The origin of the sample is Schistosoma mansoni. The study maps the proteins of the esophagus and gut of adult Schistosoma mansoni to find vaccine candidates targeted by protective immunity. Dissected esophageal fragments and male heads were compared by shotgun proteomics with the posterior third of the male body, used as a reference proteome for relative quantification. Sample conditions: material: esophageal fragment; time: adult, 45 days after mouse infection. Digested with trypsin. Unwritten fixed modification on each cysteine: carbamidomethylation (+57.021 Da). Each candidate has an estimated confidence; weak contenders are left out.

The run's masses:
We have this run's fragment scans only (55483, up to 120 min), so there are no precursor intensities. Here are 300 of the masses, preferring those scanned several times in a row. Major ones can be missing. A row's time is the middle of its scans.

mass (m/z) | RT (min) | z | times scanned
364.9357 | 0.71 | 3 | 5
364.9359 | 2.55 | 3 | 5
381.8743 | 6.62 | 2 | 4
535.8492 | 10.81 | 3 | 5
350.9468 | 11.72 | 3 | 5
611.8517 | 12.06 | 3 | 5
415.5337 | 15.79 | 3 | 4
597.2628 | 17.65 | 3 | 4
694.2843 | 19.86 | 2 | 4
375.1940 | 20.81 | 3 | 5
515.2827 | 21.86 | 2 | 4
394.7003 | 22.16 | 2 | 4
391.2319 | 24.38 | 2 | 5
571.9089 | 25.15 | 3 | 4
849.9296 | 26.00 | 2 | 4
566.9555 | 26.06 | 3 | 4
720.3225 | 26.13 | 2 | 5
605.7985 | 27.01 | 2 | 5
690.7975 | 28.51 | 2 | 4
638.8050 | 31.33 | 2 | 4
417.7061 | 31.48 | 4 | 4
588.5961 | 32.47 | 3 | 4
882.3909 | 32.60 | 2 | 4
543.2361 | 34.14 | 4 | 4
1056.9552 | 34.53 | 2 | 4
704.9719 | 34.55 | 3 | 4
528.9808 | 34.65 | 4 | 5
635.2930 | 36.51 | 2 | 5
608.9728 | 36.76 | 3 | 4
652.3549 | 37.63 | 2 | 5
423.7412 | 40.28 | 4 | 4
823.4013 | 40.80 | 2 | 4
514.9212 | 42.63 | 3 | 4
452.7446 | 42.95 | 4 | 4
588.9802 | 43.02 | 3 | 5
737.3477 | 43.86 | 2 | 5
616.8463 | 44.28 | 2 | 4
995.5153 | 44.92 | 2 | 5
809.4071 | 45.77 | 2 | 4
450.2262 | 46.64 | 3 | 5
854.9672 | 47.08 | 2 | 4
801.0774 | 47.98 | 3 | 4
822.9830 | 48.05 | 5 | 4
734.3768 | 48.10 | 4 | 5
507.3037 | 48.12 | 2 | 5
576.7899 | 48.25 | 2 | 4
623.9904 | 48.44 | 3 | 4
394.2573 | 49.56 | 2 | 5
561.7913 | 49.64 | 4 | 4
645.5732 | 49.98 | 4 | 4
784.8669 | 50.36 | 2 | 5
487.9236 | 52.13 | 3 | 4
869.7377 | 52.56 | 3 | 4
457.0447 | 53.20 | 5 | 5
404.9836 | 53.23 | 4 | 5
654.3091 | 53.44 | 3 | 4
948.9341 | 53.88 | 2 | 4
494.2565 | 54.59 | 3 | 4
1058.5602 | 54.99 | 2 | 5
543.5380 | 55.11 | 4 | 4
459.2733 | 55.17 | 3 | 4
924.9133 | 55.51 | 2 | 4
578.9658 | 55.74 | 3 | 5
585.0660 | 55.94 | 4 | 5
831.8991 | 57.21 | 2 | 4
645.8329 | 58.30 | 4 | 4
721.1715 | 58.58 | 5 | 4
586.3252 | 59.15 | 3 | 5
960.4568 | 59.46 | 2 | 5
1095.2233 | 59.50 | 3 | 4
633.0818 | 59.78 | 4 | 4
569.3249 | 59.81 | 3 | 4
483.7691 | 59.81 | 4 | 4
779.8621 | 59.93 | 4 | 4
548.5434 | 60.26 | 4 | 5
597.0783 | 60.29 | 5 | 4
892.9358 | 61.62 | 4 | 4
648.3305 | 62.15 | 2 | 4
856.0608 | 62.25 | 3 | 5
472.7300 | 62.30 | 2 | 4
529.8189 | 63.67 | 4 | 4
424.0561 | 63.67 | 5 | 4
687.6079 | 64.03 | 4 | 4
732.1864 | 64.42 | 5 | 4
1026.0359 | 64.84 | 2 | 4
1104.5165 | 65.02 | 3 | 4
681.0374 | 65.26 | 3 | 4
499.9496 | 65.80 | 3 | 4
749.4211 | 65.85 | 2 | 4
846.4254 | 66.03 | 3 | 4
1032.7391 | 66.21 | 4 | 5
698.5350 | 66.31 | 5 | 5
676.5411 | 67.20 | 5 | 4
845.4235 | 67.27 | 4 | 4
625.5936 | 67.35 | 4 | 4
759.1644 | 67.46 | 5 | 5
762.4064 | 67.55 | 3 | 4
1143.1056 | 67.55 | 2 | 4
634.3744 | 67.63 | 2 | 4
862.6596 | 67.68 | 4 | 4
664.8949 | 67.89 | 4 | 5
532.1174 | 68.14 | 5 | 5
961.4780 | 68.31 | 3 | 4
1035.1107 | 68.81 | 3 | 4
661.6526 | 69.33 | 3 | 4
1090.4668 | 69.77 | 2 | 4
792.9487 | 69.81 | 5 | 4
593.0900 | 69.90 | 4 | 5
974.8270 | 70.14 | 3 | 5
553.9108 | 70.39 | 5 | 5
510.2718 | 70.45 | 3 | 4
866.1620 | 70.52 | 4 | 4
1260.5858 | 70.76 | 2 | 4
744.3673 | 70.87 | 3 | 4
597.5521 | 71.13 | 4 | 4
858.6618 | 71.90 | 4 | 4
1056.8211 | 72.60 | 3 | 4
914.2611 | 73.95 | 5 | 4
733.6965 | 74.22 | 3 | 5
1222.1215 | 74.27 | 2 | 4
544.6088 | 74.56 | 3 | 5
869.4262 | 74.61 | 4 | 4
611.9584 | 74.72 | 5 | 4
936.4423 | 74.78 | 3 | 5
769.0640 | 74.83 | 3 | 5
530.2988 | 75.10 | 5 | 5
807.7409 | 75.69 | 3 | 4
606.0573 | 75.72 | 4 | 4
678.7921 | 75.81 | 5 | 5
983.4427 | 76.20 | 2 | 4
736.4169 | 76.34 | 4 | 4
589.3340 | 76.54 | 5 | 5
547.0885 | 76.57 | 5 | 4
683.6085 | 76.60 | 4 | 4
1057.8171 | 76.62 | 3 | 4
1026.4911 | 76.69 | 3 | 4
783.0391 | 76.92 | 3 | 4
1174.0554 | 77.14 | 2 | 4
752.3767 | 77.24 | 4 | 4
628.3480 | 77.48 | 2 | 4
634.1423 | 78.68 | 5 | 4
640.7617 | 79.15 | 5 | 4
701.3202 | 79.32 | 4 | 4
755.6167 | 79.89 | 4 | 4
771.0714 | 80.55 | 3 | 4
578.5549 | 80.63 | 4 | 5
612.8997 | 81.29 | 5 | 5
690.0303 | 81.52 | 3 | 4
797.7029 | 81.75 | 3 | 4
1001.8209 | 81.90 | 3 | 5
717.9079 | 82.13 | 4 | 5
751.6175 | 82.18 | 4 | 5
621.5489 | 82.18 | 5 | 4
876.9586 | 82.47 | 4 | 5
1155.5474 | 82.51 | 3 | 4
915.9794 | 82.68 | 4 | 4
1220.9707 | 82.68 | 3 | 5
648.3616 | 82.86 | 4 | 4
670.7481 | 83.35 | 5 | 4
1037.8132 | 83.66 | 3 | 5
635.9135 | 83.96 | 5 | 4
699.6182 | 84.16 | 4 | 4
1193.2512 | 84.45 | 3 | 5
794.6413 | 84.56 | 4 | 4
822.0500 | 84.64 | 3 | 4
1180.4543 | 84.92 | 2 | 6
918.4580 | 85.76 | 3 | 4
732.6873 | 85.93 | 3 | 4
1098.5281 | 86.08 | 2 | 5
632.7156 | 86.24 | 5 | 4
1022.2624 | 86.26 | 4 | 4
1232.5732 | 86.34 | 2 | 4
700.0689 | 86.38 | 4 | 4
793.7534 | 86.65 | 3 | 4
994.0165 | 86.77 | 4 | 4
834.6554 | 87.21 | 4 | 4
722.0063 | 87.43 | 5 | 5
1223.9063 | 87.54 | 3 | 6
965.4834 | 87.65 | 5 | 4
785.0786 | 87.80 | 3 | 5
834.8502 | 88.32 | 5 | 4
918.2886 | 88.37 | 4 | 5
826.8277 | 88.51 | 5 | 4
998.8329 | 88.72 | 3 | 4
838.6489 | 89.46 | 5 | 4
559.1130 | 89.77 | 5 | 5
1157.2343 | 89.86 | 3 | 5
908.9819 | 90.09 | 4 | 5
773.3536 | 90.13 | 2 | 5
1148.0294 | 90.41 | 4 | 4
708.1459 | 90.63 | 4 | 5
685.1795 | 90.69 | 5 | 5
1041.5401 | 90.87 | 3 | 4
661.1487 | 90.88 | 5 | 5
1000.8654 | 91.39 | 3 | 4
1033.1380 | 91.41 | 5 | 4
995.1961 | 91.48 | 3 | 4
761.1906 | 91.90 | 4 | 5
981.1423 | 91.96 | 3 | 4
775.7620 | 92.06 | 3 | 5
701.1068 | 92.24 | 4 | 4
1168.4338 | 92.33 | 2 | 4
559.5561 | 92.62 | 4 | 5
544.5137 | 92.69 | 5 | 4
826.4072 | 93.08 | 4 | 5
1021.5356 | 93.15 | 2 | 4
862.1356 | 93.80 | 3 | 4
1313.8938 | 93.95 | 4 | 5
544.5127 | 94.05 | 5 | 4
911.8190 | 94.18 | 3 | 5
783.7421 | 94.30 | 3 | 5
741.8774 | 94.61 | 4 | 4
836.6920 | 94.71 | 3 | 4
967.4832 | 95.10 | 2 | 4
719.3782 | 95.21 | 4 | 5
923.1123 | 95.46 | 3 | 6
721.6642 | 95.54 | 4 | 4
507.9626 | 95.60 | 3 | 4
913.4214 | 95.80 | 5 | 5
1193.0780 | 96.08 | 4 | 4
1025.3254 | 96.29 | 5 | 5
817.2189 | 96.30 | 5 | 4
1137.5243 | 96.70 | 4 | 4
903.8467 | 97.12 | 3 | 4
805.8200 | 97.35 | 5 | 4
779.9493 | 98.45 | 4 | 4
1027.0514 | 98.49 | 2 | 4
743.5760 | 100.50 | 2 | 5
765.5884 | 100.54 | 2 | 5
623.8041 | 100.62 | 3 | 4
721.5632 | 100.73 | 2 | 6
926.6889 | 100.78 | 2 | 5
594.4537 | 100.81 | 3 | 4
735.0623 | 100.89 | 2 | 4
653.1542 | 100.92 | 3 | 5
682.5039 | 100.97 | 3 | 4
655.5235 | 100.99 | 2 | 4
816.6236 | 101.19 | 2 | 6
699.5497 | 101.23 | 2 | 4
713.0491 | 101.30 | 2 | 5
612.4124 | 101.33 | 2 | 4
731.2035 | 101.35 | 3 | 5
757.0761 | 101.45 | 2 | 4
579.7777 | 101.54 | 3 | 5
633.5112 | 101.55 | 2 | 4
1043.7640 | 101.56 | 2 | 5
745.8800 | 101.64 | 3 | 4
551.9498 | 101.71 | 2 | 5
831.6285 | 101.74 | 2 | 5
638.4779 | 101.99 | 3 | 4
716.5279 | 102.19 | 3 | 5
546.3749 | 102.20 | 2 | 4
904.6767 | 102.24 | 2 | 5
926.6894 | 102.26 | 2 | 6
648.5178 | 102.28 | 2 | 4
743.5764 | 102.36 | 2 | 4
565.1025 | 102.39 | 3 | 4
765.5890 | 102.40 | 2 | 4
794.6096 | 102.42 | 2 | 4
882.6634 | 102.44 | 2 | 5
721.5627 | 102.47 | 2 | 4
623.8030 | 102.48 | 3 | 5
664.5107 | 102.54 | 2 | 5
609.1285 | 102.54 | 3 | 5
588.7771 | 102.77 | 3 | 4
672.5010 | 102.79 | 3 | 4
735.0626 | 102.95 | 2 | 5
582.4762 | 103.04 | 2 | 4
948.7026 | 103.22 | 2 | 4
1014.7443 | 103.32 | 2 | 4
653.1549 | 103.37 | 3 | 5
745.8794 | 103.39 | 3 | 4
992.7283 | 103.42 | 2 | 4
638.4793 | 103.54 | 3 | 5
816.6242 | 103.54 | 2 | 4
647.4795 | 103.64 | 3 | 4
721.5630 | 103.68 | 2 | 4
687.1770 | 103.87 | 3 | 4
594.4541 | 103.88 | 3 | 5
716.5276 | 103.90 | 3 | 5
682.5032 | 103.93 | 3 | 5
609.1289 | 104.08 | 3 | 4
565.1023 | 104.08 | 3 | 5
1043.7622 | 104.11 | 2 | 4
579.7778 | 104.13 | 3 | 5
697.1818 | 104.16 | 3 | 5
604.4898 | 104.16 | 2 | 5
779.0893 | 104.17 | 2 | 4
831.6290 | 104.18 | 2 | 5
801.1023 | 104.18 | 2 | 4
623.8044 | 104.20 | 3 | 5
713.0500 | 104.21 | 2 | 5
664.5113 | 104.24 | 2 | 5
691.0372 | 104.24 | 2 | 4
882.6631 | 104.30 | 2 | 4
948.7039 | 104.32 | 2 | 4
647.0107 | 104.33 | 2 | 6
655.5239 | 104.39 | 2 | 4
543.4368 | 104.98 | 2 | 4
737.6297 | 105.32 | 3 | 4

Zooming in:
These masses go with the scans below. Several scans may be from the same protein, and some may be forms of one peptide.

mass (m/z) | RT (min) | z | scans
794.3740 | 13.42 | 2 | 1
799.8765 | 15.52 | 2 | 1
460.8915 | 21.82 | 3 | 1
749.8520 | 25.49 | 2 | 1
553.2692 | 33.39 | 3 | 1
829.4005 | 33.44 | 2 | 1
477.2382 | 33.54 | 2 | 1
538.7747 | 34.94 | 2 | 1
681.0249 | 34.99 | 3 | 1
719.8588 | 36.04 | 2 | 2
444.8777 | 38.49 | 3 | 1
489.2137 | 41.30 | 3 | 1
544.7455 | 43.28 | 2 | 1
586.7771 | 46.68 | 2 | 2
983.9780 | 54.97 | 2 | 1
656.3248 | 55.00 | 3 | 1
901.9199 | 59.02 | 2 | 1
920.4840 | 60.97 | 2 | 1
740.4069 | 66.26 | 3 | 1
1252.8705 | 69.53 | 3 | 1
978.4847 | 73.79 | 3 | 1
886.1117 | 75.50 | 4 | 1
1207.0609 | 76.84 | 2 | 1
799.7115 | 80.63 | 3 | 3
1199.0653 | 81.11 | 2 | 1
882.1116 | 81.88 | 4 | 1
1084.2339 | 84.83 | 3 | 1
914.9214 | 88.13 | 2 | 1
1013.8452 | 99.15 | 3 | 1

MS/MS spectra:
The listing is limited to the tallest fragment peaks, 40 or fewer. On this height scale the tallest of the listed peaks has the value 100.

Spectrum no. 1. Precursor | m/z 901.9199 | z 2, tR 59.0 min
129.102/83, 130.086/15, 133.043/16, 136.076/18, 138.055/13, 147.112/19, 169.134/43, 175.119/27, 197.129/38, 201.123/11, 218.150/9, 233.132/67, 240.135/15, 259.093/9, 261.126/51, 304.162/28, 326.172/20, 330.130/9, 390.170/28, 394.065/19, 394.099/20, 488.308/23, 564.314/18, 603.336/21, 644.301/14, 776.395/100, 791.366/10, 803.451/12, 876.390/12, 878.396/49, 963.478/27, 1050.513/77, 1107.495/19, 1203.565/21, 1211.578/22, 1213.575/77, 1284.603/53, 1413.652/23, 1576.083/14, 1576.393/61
Peak annotations:
147.112	y1
488.308	y4
603.336	y5
803.451	y7
963.478	y8
1050.513	y9
1213.575	y10
1284.603	y11
1413.652	y12
261.126	b2
390.170	b3
129.102	y1-H2O
130.086	y1-NH3
197.129	b2-CH4SO
326.172	b3-CH4SO
233.132	a2
201.123	internal-TV
259.093	internal-EE
330.130	internal-EEA
133.043	imm(C(cam))
136.076	imm(Y)
Proposed sequence: M[+15.9949]LEEAYSCTVDDILK
Estimated probability: 90%
Lower-ranked matches: nothing close
Protein: Calcium-transporting ATPase (SMA1, Q27779)
Likely also present: KVSCPVIGGHSGITILPVISQCSPHVSFPQDER/4 at m/z 901.21, with y1 175.119, y2 304.162, y5 644.301, y6 791.366, y7 878.396, y10 1211.578

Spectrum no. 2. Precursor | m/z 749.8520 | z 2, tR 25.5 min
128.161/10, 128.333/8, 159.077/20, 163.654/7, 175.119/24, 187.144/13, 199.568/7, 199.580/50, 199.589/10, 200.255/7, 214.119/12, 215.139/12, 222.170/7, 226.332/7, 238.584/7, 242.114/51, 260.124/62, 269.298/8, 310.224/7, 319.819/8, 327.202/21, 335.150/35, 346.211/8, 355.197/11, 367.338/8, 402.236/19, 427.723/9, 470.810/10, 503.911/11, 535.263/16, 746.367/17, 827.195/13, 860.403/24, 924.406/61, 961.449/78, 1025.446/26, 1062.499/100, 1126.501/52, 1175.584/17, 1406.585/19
Peak annotations:
175.119	y1
335.150	y2
535.263	y4
924.406	y7
1025.446	y8
1126.501	y9
159.077	b2
260.124	b3
860.403	y7-CH4SO
961.449	y8-CH4SO
1062.499	y9-CH4SO
1175.584	y10-CH4SO
242.114	b3-H2O
355.197	b4-H2O
187.144	internal-TL-CO
215.139	internal-TL
Proposed sequence: TGTLTTNQM[+15.9949]TVCR
Estimated probability: 99%
Lower-ranked matches: nothing close
Protein: Calcium-transporting ATPase (SMA1, Q27779)

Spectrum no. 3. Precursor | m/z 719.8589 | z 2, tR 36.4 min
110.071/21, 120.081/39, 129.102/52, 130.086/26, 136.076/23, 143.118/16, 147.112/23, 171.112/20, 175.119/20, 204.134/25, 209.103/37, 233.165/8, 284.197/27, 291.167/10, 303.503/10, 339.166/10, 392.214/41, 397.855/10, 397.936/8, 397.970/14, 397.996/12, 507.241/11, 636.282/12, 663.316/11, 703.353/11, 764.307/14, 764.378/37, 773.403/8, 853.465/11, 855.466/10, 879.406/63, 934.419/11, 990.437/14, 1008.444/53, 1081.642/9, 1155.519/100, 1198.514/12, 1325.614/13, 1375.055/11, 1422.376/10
Peak annotations:
147.112	y1
204.134	y2
291.167	y3
392.214	y4
507.241	y5
636.282	y6
764.378	y7
879.406	y8
1008.444	y9
1155.519	y10
1325.614	y12
663.316	y12++
171.112	b2
284.197	b3
129.102	y1-H2O
130.086	y1-NH3
990.437	y9-H2O
143.118	a2
120.081	imm(F)
Proposed sequence: IGLFEDKEDTSGK
Estimated probability: 99%
Lower-ranked matches: nothing close
Protein: Calcium-transporting ATPase (SMA1, Q27779)

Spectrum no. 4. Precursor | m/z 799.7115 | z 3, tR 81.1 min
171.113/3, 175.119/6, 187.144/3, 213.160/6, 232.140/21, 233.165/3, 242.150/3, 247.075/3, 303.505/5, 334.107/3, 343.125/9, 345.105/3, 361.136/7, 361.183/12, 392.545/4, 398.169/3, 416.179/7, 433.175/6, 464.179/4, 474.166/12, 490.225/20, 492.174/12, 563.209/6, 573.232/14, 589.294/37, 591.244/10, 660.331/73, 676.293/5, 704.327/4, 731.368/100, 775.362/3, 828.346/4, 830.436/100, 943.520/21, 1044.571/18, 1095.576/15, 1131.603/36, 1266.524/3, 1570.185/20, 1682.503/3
Peak annotations:
175.119	y1
232.140	y2
361.183	y3
490.225	y4
589.294	y5
660.331	y6
731.368	y7
830.436	y8
943.520	y9
1044.571	y10
1131.603	y11
361.136	b4
492.174	b5
591.244	b6
704.327	b7
775.362	b8
1266.524	b12
343.125	b4-H2O
474.166	b5-H2O
573.232	b6-H2O
464.179	a5
171.113	internal-VA
213.160	internal-VL
242.150	internal-VAA
247.075	internal-DM
334.107	internal-SDM
345.105	internal-DDN
433.175	internal-SDMV
Proposed sequence: SASDMVLADDNFSTIVAAVEEGR
Estimated probability: 99%
Lower-ranked matches: nothing close
Protein: Calcium-transporting ATPase (SMA1, Q27779)

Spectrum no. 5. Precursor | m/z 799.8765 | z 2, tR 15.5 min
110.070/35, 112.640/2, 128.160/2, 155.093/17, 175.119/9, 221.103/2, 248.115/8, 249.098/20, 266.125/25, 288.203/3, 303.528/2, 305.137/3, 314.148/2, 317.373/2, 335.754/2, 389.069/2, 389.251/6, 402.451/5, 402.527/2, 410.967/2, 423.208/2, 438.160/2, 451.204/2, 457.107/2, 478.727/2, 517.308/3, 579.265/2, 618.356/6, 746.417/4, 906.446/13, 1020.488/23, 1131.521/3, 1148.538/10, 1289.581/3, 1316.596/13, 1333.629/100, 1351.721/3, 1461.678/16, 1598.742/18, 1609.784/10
Peak annotations:
175.119	y1
288.203	y2
389.251	y3
517.308	y4
618.356	y5
746.417	y6
906.446	y7
1020.488	y8
1148.538	y9
1333.629	y11
1461.678	y12
266.125	b2
451.204	b4
579.265	b5
1131.521	y9-NH3
1316.596	y11-NH3
248.115	b2-H2O
249.098	b2-NH3
305.137	b3-H2O
423.208	a4
1598.742	precursor
314.148	internal-QGQ
110.070	imm(H)
Proposed sequence: HQGQQNCQTQTIR
Estimated probability: 99%
Lower-ranked matches: nothing close
Protein: DnaJ homolog subfamily B member 9 (G4VEK3)

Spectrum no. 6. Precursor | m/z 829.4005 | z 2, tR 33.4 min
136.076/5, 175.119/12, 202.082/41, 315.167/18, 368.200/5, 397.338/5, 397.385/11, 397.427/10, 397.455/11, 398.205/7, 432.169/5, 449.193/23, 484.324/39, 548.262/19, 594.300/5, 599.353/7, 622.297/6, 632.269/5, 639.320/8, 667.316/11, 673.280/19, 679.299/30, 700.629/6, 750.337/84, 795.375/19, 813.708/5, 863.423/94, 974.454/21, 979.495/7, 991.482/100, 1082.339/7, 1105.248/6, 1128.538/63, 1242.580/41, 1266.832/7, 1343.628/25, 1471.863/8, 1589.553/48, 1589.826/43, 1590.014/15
Peak annotations:
175.119	y1
449.193	y3
548.262	y4
679.299	y5
750.337	y6
863.423	y7
991.482	y8
1128.538	y9
1242.580	y10
1343.628	y11
202.082	b2
315.167	b3
667.316	b6
795.375	b7
979.495	b9
432.169	y3-NH3
974.454	y8-NH3
398.205	b4-H2O
639.320	a6
Proposed sequence: SNLTNHQLAMVCNR
Estimated probability: 99%
Lower-ranked matches: nothing close
Protein: Calcium-transporting ATPase (SMA1, Q27779)

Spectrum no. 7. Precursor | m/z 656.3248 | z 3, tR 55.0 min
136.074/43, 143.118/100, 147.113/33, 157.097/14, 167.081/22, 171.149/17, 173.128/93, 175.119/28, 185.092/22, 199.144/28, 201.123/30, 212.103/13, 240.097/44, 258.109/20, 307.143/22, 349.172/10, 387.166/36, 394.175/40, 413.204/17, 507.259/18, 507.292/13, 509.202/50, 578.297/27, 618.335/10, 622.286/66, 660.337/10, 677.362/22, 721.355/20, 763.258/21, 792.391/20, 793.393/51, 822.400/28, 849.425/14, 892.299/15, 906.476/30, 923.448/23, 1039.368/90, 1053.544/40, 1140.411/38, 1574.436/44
Peak annotations:
147.113	y1
349.172	y3
509.202	y4
622.286	y5
721.355	y6
822.400	y7
923.448	y8
201.123	b2
173.128	a2
413.204	internal-PSVE
Proposed sequence: SLPSVETLGCTTVICSDK
Estimated probability: 90%
Lower-ranked matches: nothing close
Protein: Calcium-transporting ATPase (SMA1, Q27779)

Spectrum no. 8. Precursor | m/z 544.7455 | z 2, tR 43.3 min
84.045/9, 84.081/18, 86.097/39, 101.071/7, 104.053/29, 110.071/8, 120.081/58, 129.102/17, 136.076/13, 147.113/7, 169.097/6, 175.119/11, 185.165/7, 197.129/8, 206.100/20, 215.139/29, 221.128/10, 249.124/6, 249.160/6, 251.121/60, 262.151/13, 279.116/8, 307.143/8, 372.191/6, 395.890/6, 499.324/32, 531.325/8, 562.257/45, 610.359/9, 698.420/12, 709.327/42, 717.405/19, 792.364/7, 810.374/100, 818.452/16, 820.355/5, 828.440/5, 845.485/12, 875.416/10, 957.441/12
Peak annotations:
175.119	y1
262.151	y2
562.257	y5
709.327	y6
810.374	y7
957.441	y8
279.116	b2
792.364	y7-H2O
251.121	a2
221.128	internal-FT-CO
249.124	internal-FT
84.045	imm(E-H2O)
104.053	imm(M)
120.081	imm(F)
Proposed sequence: MFTFGNESR
Estimated probability: 99%
Lower-ranked matches: nothing close
Protein: Calcium-transporting ATPase (SMA1, Q27779)

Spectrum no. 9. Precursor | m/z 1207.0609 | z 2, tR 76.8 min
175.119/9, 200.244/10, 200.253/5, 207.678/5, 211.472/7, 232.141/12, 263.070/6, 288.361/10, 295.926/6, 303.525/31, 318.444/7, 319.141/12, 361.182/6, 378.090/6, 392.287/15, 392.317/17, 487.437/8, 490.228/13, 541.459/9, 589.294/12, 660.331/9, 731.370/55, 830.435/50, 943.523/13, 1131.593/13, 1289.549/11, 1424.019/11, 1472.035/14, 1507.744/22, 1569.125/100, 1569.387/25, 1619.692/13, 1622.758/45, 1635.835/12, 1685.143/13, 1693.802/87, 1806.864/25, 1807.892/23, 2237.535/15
Relative to scan 4, this peptide measures about 15.99 Da heavier. Recurring here: that scan's y3, y4, y5, y6, y7, y8, y9 and y11.
Peak annotations:
175.119	y1
232.141	y2
361.182	y3
490.228	y4
589.294	y5
660.331	y6
731.370	y7
830.435	y8
943.523	y9
1131.593	y11
1507.744	y14
1622.758	y15
1693.802	y16
1806.864	y17
263.070	internal-DM[+15.9949]
Proposed sequence: SASDM[+15.9949]VLADDNFSTIVAAVEEGR
Estimated probability: 99%
Lower-ranked matches: nothing close
Protein: Calcium-transporting ATPase (SMA1, Q27779)

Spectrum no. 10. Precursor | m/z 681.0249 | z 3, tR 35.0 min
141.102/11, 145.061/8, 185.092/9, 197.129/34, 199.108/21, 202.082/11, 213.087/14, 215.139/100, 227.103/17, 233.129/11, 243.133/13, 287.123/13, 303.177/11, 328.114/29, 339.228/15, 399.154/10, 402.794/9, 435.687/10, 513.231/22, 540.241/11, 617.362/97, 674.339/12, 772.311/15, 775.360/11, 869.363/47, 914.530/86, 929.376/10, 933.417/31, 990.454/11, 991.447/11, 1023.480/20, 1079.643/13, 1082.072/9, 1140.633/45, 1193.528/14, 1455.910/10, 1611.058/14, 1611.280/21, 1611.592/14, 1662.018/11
Peak annotations:
617.362	y6
914.530	y9
1140.633	y11
145.061	b2
202.082	b3
Proposed sequence: SGGGSAVLSNAPEPTVPSASKK
Estimated probability: 60%
Lower-ranked matches: other (prob. 40%)
Protein: PSP domain-containing protein (A0A5K4FAS4), if the peptide is right

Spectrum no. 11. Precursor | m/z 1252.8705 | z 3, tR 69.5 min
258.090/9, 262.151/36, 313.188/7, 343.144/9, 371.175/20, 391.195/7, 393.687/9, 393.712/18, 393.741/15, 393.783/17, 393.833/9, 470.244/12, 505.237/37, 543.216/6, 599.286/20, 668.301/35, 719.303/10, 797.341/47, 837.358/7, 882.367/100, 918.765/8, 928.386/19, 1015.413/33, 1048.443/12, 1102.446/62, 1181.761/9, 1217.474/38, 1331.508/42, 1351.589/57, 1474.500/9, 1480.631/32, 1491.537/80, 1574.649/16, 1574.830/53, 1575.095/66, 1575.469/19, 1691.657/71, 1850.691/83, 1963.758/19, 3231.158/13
Peak annotations:
262.151	y2
391.195	y3
505.237	y4
668.301	y5
797.341	y6
928.386	y7
1015.413	y8
1102.446	y9
1217.474	y10
1331.508	y11
1491.537	y12
1691.657	y14
719.303	b6
882.367	b7
1351.589	b11
1480.631	b12
543.216	y9-NH3++
1474.500	y12-NH3
258.090	internal-PC
313.188	internal-LAQ
371.175	internal-PCL
470.244	internal-PCLV
599.286	internal-PCLVE
Proposed sequence: KVDCSEYPCLVELAQICSLCNDSSMEYNESR
Estimated probability: 99%
Lower-ranked matches: nothing close
Protein: Calcium-transporting ATPase (SMA1, Q27779)

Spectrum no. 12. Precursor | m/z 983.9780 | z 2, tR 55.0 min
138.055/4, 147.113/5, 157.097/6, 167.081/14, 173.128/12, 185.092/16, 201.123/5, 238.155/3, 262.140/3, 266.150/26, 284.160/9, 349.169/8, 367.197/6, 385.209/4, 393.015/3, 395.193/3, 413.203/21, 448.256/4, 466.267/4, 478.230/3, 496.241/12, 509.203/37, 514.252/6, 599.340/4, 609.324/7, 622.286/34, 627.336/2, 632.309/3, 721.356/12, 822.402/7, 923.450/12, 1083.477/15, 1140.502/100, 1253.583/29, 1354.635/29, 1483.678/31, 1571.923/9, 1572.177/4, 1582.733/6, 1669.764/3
Same neutral mass as scan 7, in a different charge state and at about the same time. Recurring here: scan 7's b2, y1, y3, y4, y5, y6, y7 and y8.
Peak annotations:
147.113	y1
262.140	y2
349.169	y3
509.203	y4
622.286	y5
721.356	y6
822.402	y7
923.450	y8
1083.477	y9
1140.502	y10
1253.583	y11
1354.635	y12
1483.678	y13
1582.733	y14
1669.764	y15
201.123	b2
385.209	b4
367.197	b4-H2O
466.267	b5-H2O
173.128	a2
157.097	internal-PS-CO
167.081	internal-PS-H2O
185.092	internal-PS
266.150	internal-PSV-H2O
284.160	internal-PSV
413.203	internal-PSVE
514.252	internal-PSVET
627.336	internal-PSVETL
Proposed sequence: SLPSVETLGCTTVICSDK
Estimated probability: 99%
Lower-ranked matches: nothing close
Protein: Calcium-transporting ATPase (SMA1, Q27779)

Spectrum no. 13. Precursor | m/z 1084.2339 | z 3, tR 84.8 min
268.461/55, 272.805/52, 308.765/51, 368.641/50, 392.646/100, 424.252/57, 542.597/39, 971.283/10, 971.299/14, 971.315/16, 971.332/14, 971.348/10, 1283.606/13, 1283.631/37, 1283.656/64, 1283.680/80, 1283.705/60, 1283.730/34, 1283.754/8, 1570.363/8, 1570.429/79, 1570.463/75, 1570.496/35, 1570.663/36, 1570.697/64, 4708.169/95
Peak annotations: none made
Proposed sequence: unassigned

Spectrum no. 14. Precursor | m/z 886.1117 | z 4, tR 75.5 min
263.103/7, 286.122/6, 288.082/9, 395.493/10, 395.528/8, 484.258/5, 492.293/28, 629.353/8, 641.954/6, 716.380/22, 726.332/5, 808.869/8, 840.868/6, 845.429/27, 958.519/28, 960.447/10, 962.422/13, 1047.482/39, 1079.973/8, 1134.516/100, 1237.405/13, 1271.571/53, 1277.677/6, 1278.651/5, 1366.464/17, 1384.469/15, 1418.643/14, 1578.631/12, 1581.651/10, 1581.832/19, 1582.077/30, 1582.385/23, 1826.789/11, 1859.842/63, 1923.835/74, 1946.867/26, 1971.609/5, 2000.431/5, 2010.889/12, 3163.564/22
Peak annotations:
492.293	y4
629.353	y5
716.380	y6
845.429	y7
960.447	y8
1047.482	y9
1134.516	y10
1271.571	y11
1418.643	y12
1826.789	y16
1923.835	y17
962.422	y17++
641.954	y17+++
2010.889	y18
1237.405	b12
1384.469	b13
1859.842	y17-CH4SO
1946.867	y18-CH4SO
1366.464	b13-H2O
263.103	internal-FD
288.082	internal-DDG
Proposed sequence: GLFDDDDGDDDGFFSPFGGM[+15.9949]FHSSDESHGFIR
Estimated probability: 90%
Lower-ranked matches: nothing close
Protein: DnaJ homolog subfamily B member 9 (G4VEK3)

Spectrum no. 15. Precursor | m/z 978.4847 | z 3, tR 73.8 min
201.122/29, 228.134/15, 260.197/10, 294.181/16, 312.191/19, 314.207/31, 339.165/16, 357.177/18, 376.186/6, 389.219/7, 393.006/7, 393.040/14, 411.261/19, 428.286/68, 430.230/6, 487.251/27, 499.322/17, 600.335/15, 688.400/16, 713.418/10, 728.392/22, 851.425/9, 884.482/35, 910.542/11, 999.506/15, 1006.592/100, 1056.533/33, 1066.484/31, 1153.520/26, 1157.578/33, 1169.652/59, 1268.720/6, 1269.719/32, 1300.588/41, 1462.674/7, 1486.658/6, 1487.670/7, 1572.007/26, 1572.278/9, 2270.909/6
Peak annotations:
260.197	y2
428.286	y4
499.322	y5
728.392	y7
884.482	y9
999.506	y10
1056.533	y11
1157.578	y12
1462.674	y15
201.122	b2
314.207	b3
688.400	b6
411.261	y4-NH3
389.219	internal-QFL
Proposed sequence: SLIVQFLQQDGEISAM[+15.9949]TGDGVNDAPALK
Estimated probability: 90%
Lower-ranked matches: nothing close
Protein: Calcium-transporting ATPase (SMA1, Q27779)
Likely also present: IFDPTLVYPPVIIGPEGK/2 at m/z 978.05, with b3 376.186, y4 430.230, y5 487.251, y6 600.335, y7 713.418, y10 1006.592, y11 1169.652, y12 1268.720

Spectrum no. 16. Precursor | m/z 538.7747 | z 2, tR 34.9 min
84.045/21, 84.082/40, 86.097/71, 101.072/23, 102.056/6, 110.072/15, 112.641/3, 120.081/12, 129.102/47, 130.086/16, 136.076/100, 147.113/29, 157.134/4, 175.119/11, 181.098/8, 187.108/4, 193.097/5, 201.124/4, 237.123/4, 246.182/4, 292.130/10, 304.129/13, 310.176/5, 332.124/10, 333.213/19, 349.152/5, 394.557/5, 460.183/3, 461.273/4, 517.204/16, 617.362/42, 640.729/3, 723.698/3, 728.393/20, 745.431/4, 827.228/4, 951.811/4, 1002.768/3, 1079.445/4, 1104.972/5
Peak annotations:
147.113	y1
246.182	y2
333.213	y3
461.273	y4
617.362	y6
332.124	b3
460.183	b4
517.204	b5
129.102	y1-H2O
130.086	y1-NH3
728.393	y7-NH3
84.045	a1
304.129	a3
187.108	internal-SV
292.130	internal-YQ
349.152	internal-GYQ
84.082	imm(K-NH3)
101.072	imm(Q)
136.076	imm(Y)
Proposed sequence: [-17.0265]-QGYQGVQSVK
Estimated probability: 99%
Lower-ranked matches: nothing close
Protein: Calcium-transporting ATPase (SMA1, Q27779)

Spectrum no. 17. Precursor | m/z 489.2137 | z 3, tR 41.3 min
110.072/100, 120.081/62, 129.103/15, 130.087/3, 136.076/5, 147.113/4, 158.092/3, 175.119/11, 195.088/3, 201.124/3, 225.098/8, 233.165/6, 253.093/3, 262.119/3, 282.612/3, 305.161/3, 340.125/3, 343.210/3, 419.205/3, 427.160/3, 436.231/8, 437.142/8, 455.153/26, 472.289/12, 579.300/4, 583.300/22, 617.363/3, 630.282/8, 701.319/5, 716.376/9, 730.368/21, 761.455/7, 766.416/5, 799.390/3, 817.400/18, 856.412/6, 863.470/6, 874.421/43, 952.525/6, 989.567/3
Peak annotations:
175.119	y1
436.231	y3
583.300	y4
730.368	y5
817.400	y6
874.421	y7
225.098	b2
340.125	b3
455.153	b4
158.092	y1-NH3
305.161	y2-NH3
419.205	y3-NH3
799.390	y6-H2O
856.412	y7-H2O
437.142	b4-H2O
427.160	a4
195.088	internal-HG
253.093	internal-DH
262.119	internal-FN
110.072	imm(H)
120.081	imm(F)
Proposed sequence: HSDDHGSFFNFR
Estimated probability: 99%
Lower-ranked matches: nothing close
Protein: DnaJ homolog subfamily B member 9 (G4VEK3)

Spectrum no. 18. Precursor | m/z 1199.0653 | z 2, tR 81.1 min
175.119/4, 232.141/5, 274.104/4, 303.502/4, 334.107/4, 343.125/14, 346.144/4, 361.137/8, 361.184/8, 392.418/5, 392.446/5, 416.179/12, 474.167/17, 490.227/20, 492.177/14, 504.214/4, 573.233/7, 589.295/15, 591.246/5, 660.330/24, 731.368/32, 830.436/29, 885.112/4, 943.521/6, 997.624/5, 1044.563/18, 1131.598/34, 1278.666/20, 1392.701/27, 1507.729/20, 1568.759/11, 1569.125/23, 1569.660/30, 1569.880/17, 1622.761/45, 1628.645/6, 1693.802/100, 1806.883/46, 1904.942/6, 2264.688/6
Same neutral mass as scan 4, at another charge and at about the same time. Recurring here: that scan's y4, y5, y6, y7, y8, y9, y10 and y11.
Peak annotations:
175.119	y1
232.141	y2
361.184	y3
490.227	y4
589.295	y5
660.330	y6
731.368	y7
830.436	y8
943.521	y9
1044.563	y10
1131.598	y11
1278.666	y12
1392.701	y13
1507.729	y14
1622.761	y15
1693.802	y16
1806.883	y17
361.137	b4
492.177	b5
591.246	b6
343.125	b4-H2O
474.167	b5-H2O
573.233	b6-H2O
274.104	internal-ASD
334.107	internal-SDM
346.144	internal-DMV
Proposed sequence: SASDMVLADDNFSTIVAAVEEGR
Estimated probability: 98%
Lower-ranked matches: nothing close
Protein: Calcium-transporting ATPase (SMA1, Q27779)

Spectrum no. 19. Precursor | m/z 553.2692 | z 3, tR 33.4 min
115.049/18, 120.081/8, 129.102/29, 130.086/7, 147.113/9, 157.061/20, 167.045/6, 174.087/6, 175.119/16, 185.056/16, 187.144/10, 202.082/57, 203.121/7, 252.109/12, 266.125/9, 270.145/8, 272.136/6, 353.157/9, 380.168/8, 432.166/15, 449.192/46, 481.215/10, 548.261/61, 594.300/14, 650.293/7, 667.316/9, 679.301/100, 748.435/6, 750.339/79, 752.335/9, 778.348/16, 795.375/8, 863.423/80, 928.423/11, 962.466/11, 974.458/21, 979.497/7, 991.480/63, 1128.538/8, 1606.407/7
Same neutral mass as scan 6, in a different charge state and at about the same time. Recurring here: that scan's y1, y3, y4, y5, y6, y7, y8 and y9.
Peak annotations:
175.119	y1
449.192	y3
548.261	y4
679.301	y5
750.339	y6
863.423	y7
991.480	y8
1128.538	y9
202.082	b2
667.316	b6
795.375	b7
979.497	b9
272.136	y2-NH3
432.166	y3-NH3
974.458	y8-NH3
185.056	b2-NH3
650.293	b6-NH3
778.348	b7-NH3
962.466	b9-NH3
174.087	a2
252.109	internal-NH
266.125	internal-HQ
353.157	internal-TNH
380.168	internal-NHQ
481.215	internal-TNHQ
Proposed sequence: SNLTNHQLAMVCNR
Estimated probability: 99%
Lower-ranked matches: nothing close
Protein: Calcium-transporting ATPase (SMA1, Q27779)

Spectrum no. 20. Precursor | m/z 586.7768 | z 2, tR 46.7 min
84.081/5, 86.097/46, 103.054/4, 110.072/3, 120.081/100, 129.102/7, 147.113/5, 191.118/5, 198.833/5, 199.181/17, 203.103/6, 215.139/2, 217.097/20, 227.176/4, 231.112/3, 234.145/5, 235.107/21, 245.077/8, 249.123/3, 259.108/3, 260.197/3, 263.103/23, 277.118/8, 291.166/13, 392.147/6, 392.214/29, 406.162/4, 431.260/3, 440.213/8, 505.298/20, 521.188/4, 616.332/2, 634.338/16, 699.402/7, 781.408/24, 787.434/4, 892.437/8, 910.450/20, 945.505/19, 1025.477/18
Peak annotations:
147.113	y1
234.145	y2
291.166	y3
392.214	y4
505.298	y5
634.338	y6
781.408	y7
910.450	y8
1025.477	y9
263.103	b2
392.147	b3
129.102	y1-H2O
616.332	y6-H2O
892.437	y8-H2O
235.107	a2
215.139	internal-IT
245.077	internal-DE
249.123	internal-EF-CO
259.108	internal-EF-H2O
277.118	internal-EF
406.162	internal-EFE
521.188	internal-DEFE
84.081	imm(K-NH3)
86.097	imm(L/I)
120.081	imm(F)
Proposed sequence: FDEFEITGSK
Estimated probability: 99%
Lower-ranked matches: nothing close
Protein: Calcium-transporting ATPase (SMA1, Q27779)

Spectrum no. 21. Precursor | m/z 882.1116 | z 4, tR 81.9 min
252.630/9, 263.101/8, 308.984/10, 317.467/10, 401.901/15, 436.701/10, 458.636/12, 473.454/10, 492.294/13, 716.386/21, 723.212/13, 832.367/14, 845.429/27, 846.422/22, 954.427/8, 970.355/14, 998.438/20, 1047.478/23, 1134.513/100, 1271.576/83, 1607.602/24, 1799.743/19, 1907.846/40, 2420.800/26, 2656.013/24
Relative to scan 14, this peptide measures about 16.00 Da lighter. The peaks in common include that scan's y4, y6, y7, y9, y10 and y11. Moved by the same mass, divided by the ion's charge: that scan's y17 to 1907.846, y17++ to 954.427.
Peak annotations:
492.294	y4
716.386	y6
845.429	y7
1047.478	y9
1134.513	y10
1271.576	y11
832.367	y15++
1907.846	y17
954.427	y17++
263.101	internal-FD
Proposed sequence: GLFDDDDGDDDGFFSPFGGMFHSSDESHGFIR
Estimated probability: 90%
Lower-ranked matches: nothing close
Protein: DnaJ homolog subfamily B member 9 (G4VEK3)

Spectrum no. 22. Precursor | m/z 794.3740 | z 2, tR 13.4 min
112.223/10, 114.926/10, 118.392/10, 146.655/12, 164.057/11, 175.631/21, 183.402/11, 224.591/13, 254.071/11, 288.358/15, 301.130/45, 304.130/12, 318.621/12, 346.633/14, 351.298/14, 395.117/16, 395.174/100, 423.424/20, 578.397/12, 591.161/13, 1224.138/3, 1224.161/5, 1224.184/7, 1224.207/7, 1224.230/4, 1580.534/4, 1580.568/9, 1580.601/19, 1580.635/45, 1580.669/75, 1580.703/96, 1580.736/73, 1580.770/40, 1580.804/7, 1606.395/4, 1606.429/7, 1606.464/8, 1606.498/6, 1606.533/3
Peak annotations: none made
Proposed sequence: no confident match

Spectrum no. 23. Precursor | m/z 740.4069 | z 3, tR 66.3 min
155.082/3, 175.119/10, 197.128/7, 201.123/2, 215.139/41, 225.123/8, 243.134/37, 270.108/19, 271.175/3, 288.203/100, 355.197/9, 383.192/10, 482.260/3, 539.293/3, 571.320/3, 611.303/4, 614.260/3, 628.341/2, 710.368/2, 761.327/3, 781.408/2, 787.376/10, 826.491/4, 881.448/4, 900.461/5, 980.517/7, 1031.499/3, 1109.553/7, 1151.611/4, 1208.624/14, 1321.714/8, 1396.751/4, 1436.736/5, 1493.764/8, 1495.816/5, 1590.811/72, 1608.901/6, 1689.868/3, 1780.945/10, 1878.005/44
Peak annotations:
175.119	y1
288.203	y2
571.320	y5
826.491	y7
1396.751	y13
1495.816	y14
1608.901	y15
1780.945	y17
1878.005	y18
243.134	b2
611.303	b6
271.175	y2-NH3
980.517	y9-H2O
1151.611	y11-NH3
225.123	b2-H2O
215.139	a2
155.082	internal-PG
197.128	internal-VP
270.108	internal-PGD
383.192	internal-PGDI
482.260	internal-PGDIV
Proposed sequence: ELVPGDIVEVAVGDRVPADIR
Estimated probability: 99%
Lower-ranked matches: nothing close
Protein: Calcium-transporting ATPase (SMA1, Q27779)

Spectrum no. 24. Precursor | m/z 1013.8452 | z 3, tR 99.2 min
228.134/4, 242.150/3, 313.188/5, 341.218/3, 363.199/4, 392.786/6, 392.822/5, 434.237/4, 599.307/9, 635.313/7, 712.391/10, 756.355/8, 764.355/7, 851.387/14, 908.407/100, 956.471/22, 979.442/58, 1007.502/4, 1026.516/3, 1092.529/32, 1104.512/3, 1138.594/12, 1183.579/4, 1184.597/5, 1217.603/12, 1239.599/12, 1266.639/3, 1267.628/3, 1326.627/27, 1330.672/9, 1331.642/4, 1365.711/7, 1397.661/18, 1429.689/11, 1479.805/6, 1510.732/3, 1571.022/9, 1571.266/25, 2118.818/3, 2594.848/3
Peak annotations:
363.199	y3
434.237	y4
635.313	y6
764.355	y7
851.387	y8
908.407	y9
979.442	y10
1092.529	y11
1239.599	y12
1326.627	y13
1397.661	y14
1510.732	y15
1104.512	b12
1217.603	b13
1330.672	b14
242.150	internal-IQ
313.188	internal-IQA
Proposed sequence: GTSSSSSSNPVLLIQALASFLAGSENSASTR
Estimated probability: 99%
Lower-ranked matches: nothing close
Protein: UBR-type domain-containing protein (A0A3Q0KRH6)

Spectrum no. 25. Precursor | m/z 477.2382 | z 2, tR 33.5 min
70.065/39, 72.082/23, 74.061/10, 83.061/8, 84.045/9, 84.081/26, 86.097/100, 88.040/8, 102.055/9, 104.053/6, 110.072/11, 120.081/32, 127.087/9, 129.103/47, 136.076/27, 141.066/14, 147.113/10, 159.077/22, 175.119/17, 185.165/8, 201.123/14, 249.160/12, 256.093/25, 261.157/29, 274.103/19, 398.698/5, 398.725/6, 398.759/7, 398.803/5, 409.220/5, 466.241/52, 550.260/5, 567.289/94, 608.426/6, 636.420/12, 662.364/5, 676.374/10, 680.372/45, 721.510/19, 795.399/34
Peak annotations:
175.119	y1
409.220	y3
466.241	y4
567.289	y5
680.372	y6
795.399	y7
159.077	b2
274.103	b3
550.260	y5-NH3
662.364	y6-H2O
141.066	b2-H2O
256.093	b3-H2O
74.061	imm(T)
86.097	imm(L/I)
88.040	imm(D)
120.081	imm(F)
Proposed sequence: ASDLTGSFR
Estimated probability: 99%
Lower-ranked matches: nothing close
Protein: Dolichol-phosphate mannosyltransferase subunit 1 (DPM, Q9GYZ1)

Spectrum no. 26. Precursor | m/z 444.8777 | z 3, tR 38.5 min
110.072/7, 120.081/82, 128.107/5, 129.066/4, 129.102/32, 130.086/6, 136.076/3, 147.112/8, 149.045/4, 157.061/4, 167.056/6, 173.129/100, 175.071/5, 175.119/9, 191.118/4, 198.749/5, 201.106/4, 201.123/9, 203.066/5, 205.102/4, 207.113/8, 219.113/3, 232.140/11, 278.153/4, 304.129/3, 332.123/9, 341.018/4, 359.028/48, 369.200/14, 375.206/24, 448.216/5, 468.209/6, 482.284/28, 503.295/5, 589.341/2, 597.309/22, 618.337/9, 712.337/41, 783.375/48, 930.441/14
Peak annotations: none made
Proposed sequence: unidentified

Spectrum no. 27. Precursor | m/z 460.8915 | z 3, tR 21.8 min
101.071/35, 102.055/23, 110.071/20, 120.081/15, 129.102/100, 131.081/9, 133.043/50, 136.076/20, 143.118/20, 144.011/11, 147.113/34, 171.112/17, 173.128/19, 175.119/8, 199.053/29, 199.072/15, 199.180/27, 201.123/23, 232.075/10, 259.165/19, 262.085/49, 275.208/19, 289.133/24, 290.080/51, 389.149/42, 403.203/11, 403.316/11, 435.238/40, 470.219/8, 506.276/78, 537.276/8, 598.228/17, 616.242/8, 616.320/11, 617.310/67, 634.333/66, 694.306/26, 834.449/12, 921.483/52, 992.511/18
Peak annotations:
147.113	y1
275.208	y2
435.238	y3
506.276	y4
634.333	y5
834.449	y7
921.483	y8
992.511	y9
290.080	b2
389.149	b3
129.102	y1-H2O
617.310	y5-NH3
616.242	b6-H2O
133.043	a1
262.085	a2
143.118	internal-VA-CO
171.112	internal-VA
173.128	internal-SI-CO
201.123	internal-SI
232.075	internal-AC
289.133	internal-CK
101.071	imm(Q)
102.055	imm(E)
Proposed sequence: CEVASSIQACKK
Estimated probability: 99%
Lower-ranked matches: nothing close
Protein: Calcium-transporting ATPase (SMA1, Q27779)

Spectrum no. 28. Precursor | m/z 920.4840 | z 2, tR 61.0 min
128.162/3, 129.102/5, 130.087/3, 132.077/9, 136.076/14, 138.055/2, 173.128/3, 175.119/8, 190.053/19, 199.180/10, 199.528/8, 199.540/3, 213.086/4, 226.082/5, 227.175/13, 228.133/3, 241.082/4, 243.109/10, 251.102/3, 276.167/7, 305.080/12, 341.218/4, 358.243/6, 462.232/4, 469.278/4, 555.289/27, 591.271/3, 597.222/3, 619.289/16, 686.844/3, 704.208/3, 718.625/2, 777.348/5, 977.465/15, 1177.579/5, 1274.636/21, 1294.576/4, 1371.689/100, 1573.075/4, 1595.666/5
Peak annotations:
175.119	y1
276.167	y2
462.232	y4
591.271	y5
777.348	y6
977.465	y8
1177.579	y10
1274.636	y11
1371.689	y12
227.175	b2
341.218	b3
469.278	b4
199.180	a2
228.133	internal-LN
243.109	internal-NQ
Proposed sequence: ILNQPPSLSIWEGETR
Estimated probability: 99%
Lower-ranked matches: nothing close
Protein: UBR-type domain-containing protein (A0A3Q0KRH6)

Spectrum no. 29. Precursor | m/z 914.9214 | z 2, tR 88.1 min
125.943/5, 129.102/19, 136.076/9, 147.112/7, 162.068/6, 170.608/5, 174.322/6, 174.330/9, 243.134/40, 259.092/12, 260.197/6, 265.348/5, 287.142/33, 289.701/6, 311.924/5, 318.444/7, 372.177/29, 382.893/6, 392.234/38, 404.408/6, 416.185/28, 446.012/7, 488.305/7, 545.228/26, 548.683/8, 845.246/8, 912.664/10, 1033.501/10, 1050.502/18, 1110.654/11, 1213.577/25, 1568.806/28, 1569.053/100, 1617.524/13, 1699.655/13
Compared with scan 1, the neutral mass is about 26.00 Da heavier. Recurring here: scan 1's y1, y4 and y10.
Peak annotations:
147.112	y1
260.197	y2
488.305	y4
1213.577	y10
287.142	b2
416.185	b3
545.228	b4
129.102	y1-H2O
372.177	internal-LEE
136.076	imm(Y)
Proposed sequence: [+42.0106]-MLEEAYSCTVDDILK
Estimated probability: 99%
Lower-ranked matches: nothing close
Protein: Calcium-transporting ATPase (SMA1, Q27779)

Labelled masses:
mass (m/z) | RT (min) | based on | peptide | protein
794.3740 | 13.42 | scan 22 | unknown | -
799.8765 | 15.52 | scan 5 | HQGQQNCQTQTIR | DnaJ homolog subfamily B member 9 (G4VEK3)
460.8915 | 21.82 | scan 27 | CEVASSIQACKK | SMA1
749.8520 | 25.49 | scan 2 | TGTLTTNQM[+15.9949]TVCR | SMA1
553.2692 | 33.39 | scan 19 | SNLTNHQLAMVCNR | SMA1
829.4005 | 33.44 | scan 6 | SNLTNHQLAMVCNR | SMA1
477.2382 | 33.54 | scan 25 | ASDLTGSFR | DPM
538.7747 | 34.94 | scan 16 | [-17.0265]-QGYQGVQSVK | SMA1
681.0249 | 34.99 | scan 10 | SGGGSAVLSNAPEPTVPSASKK (uncertain) | PSP domain-containing protein (A0A5K4FAS4), if the peptide is right
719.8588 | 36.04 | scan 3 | IGLFEDKEDTSGK | SMA1
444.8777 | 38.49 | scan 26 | unknown | -
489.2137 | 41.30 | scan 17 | HSDDHGSFFNFR | DnaJ homolog subfamily B member 9 (G4VEK3)
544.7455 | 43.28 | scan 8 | MFTFGNESR | SMA1
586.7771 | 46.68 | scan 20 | FDEFEITGSK | SMA1
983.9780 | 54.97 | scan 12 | SLPSVETLGCTTVICSDK | SMA1
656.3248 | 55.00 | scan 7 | SLPSVETLGCTTVICSDK | SMA1
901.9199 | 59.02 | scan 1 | M[+15.9949]LEEAYSCTVDDILK | SMA1
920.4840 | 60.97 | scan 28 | ILNQPPSLSIWEGETR | UBR-type domain-containing protein (A0A3Q0KRH6)
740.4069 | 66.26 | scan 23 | ELVPGDIVEVAVGDRVPADIR | SMA1
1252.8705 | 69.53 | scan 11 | KVDCSEYPCLVELAQICSLCNDSSMEYNESR | SMA1
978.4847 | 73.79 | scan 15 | SLIVQFLQQDGEISAM[+15.9949]TGDGVNDAPALK | SMA1
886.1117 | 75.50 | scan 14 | GLFDDDDGDDDGFFSPFGGM[+15.9949]FHSSDESHGFIR | DnaJ homolog subfamily B member 9 (G4VEK3)
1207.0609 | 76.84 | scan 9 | SASDM[+15.9949]VLADDNFSTIVAAVEEGR | SMA1
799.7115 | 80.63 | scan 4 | SASDMVLADDNFSTIVAAVEEGR | SMA1
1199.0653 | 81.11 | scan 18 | SASDMVLADDNFSTIVAAVEEGR | SMA1
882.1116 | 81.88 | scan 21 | GLFDDDDGDDDGFFSPFGGMFHSSDESHGFIR | DnaJ homolog subfamily B member 9 (G4VEK3)
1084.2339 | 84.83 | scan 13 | unknown | -
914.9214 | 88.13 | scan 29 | [+42.0106]-MLEEAYSCTVDDILK | SMA1
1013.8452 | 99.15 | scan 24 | GTSSSSSSNPVLLIQALASFLAGSENSASTR | UBR-type domain-containing protein (A0A3Q0KRH6)

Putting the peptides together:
- Scans 1, 2, 3, 4, 6, 7, 8, 9, 11, 12, 15, 16, 18, 19, 20, 23, 27 and 29: 13 peptides of Calcium-transporting ATPase (SMA1, Q27779). These scans cover residues 1-15, 133-142, 145-165, 336-375, 384-393, 406-436, 465-478, 607-618, 641-653, 687-714 and 731-753 of its 1022 residues.
- Scans 5, 14, 17 and 21: 3 peptides of DnaJ homolog subfamily B member 9 (G4VEK3). These scans cover residues 124-180 of its 192 residues.
- Scans 24 and 28: 2 peptides of UBR-type domain-containing protein (A0A3Q0KRH6). These scans cover residues 2957-2987 and 4881-4896 of its 8950 residues.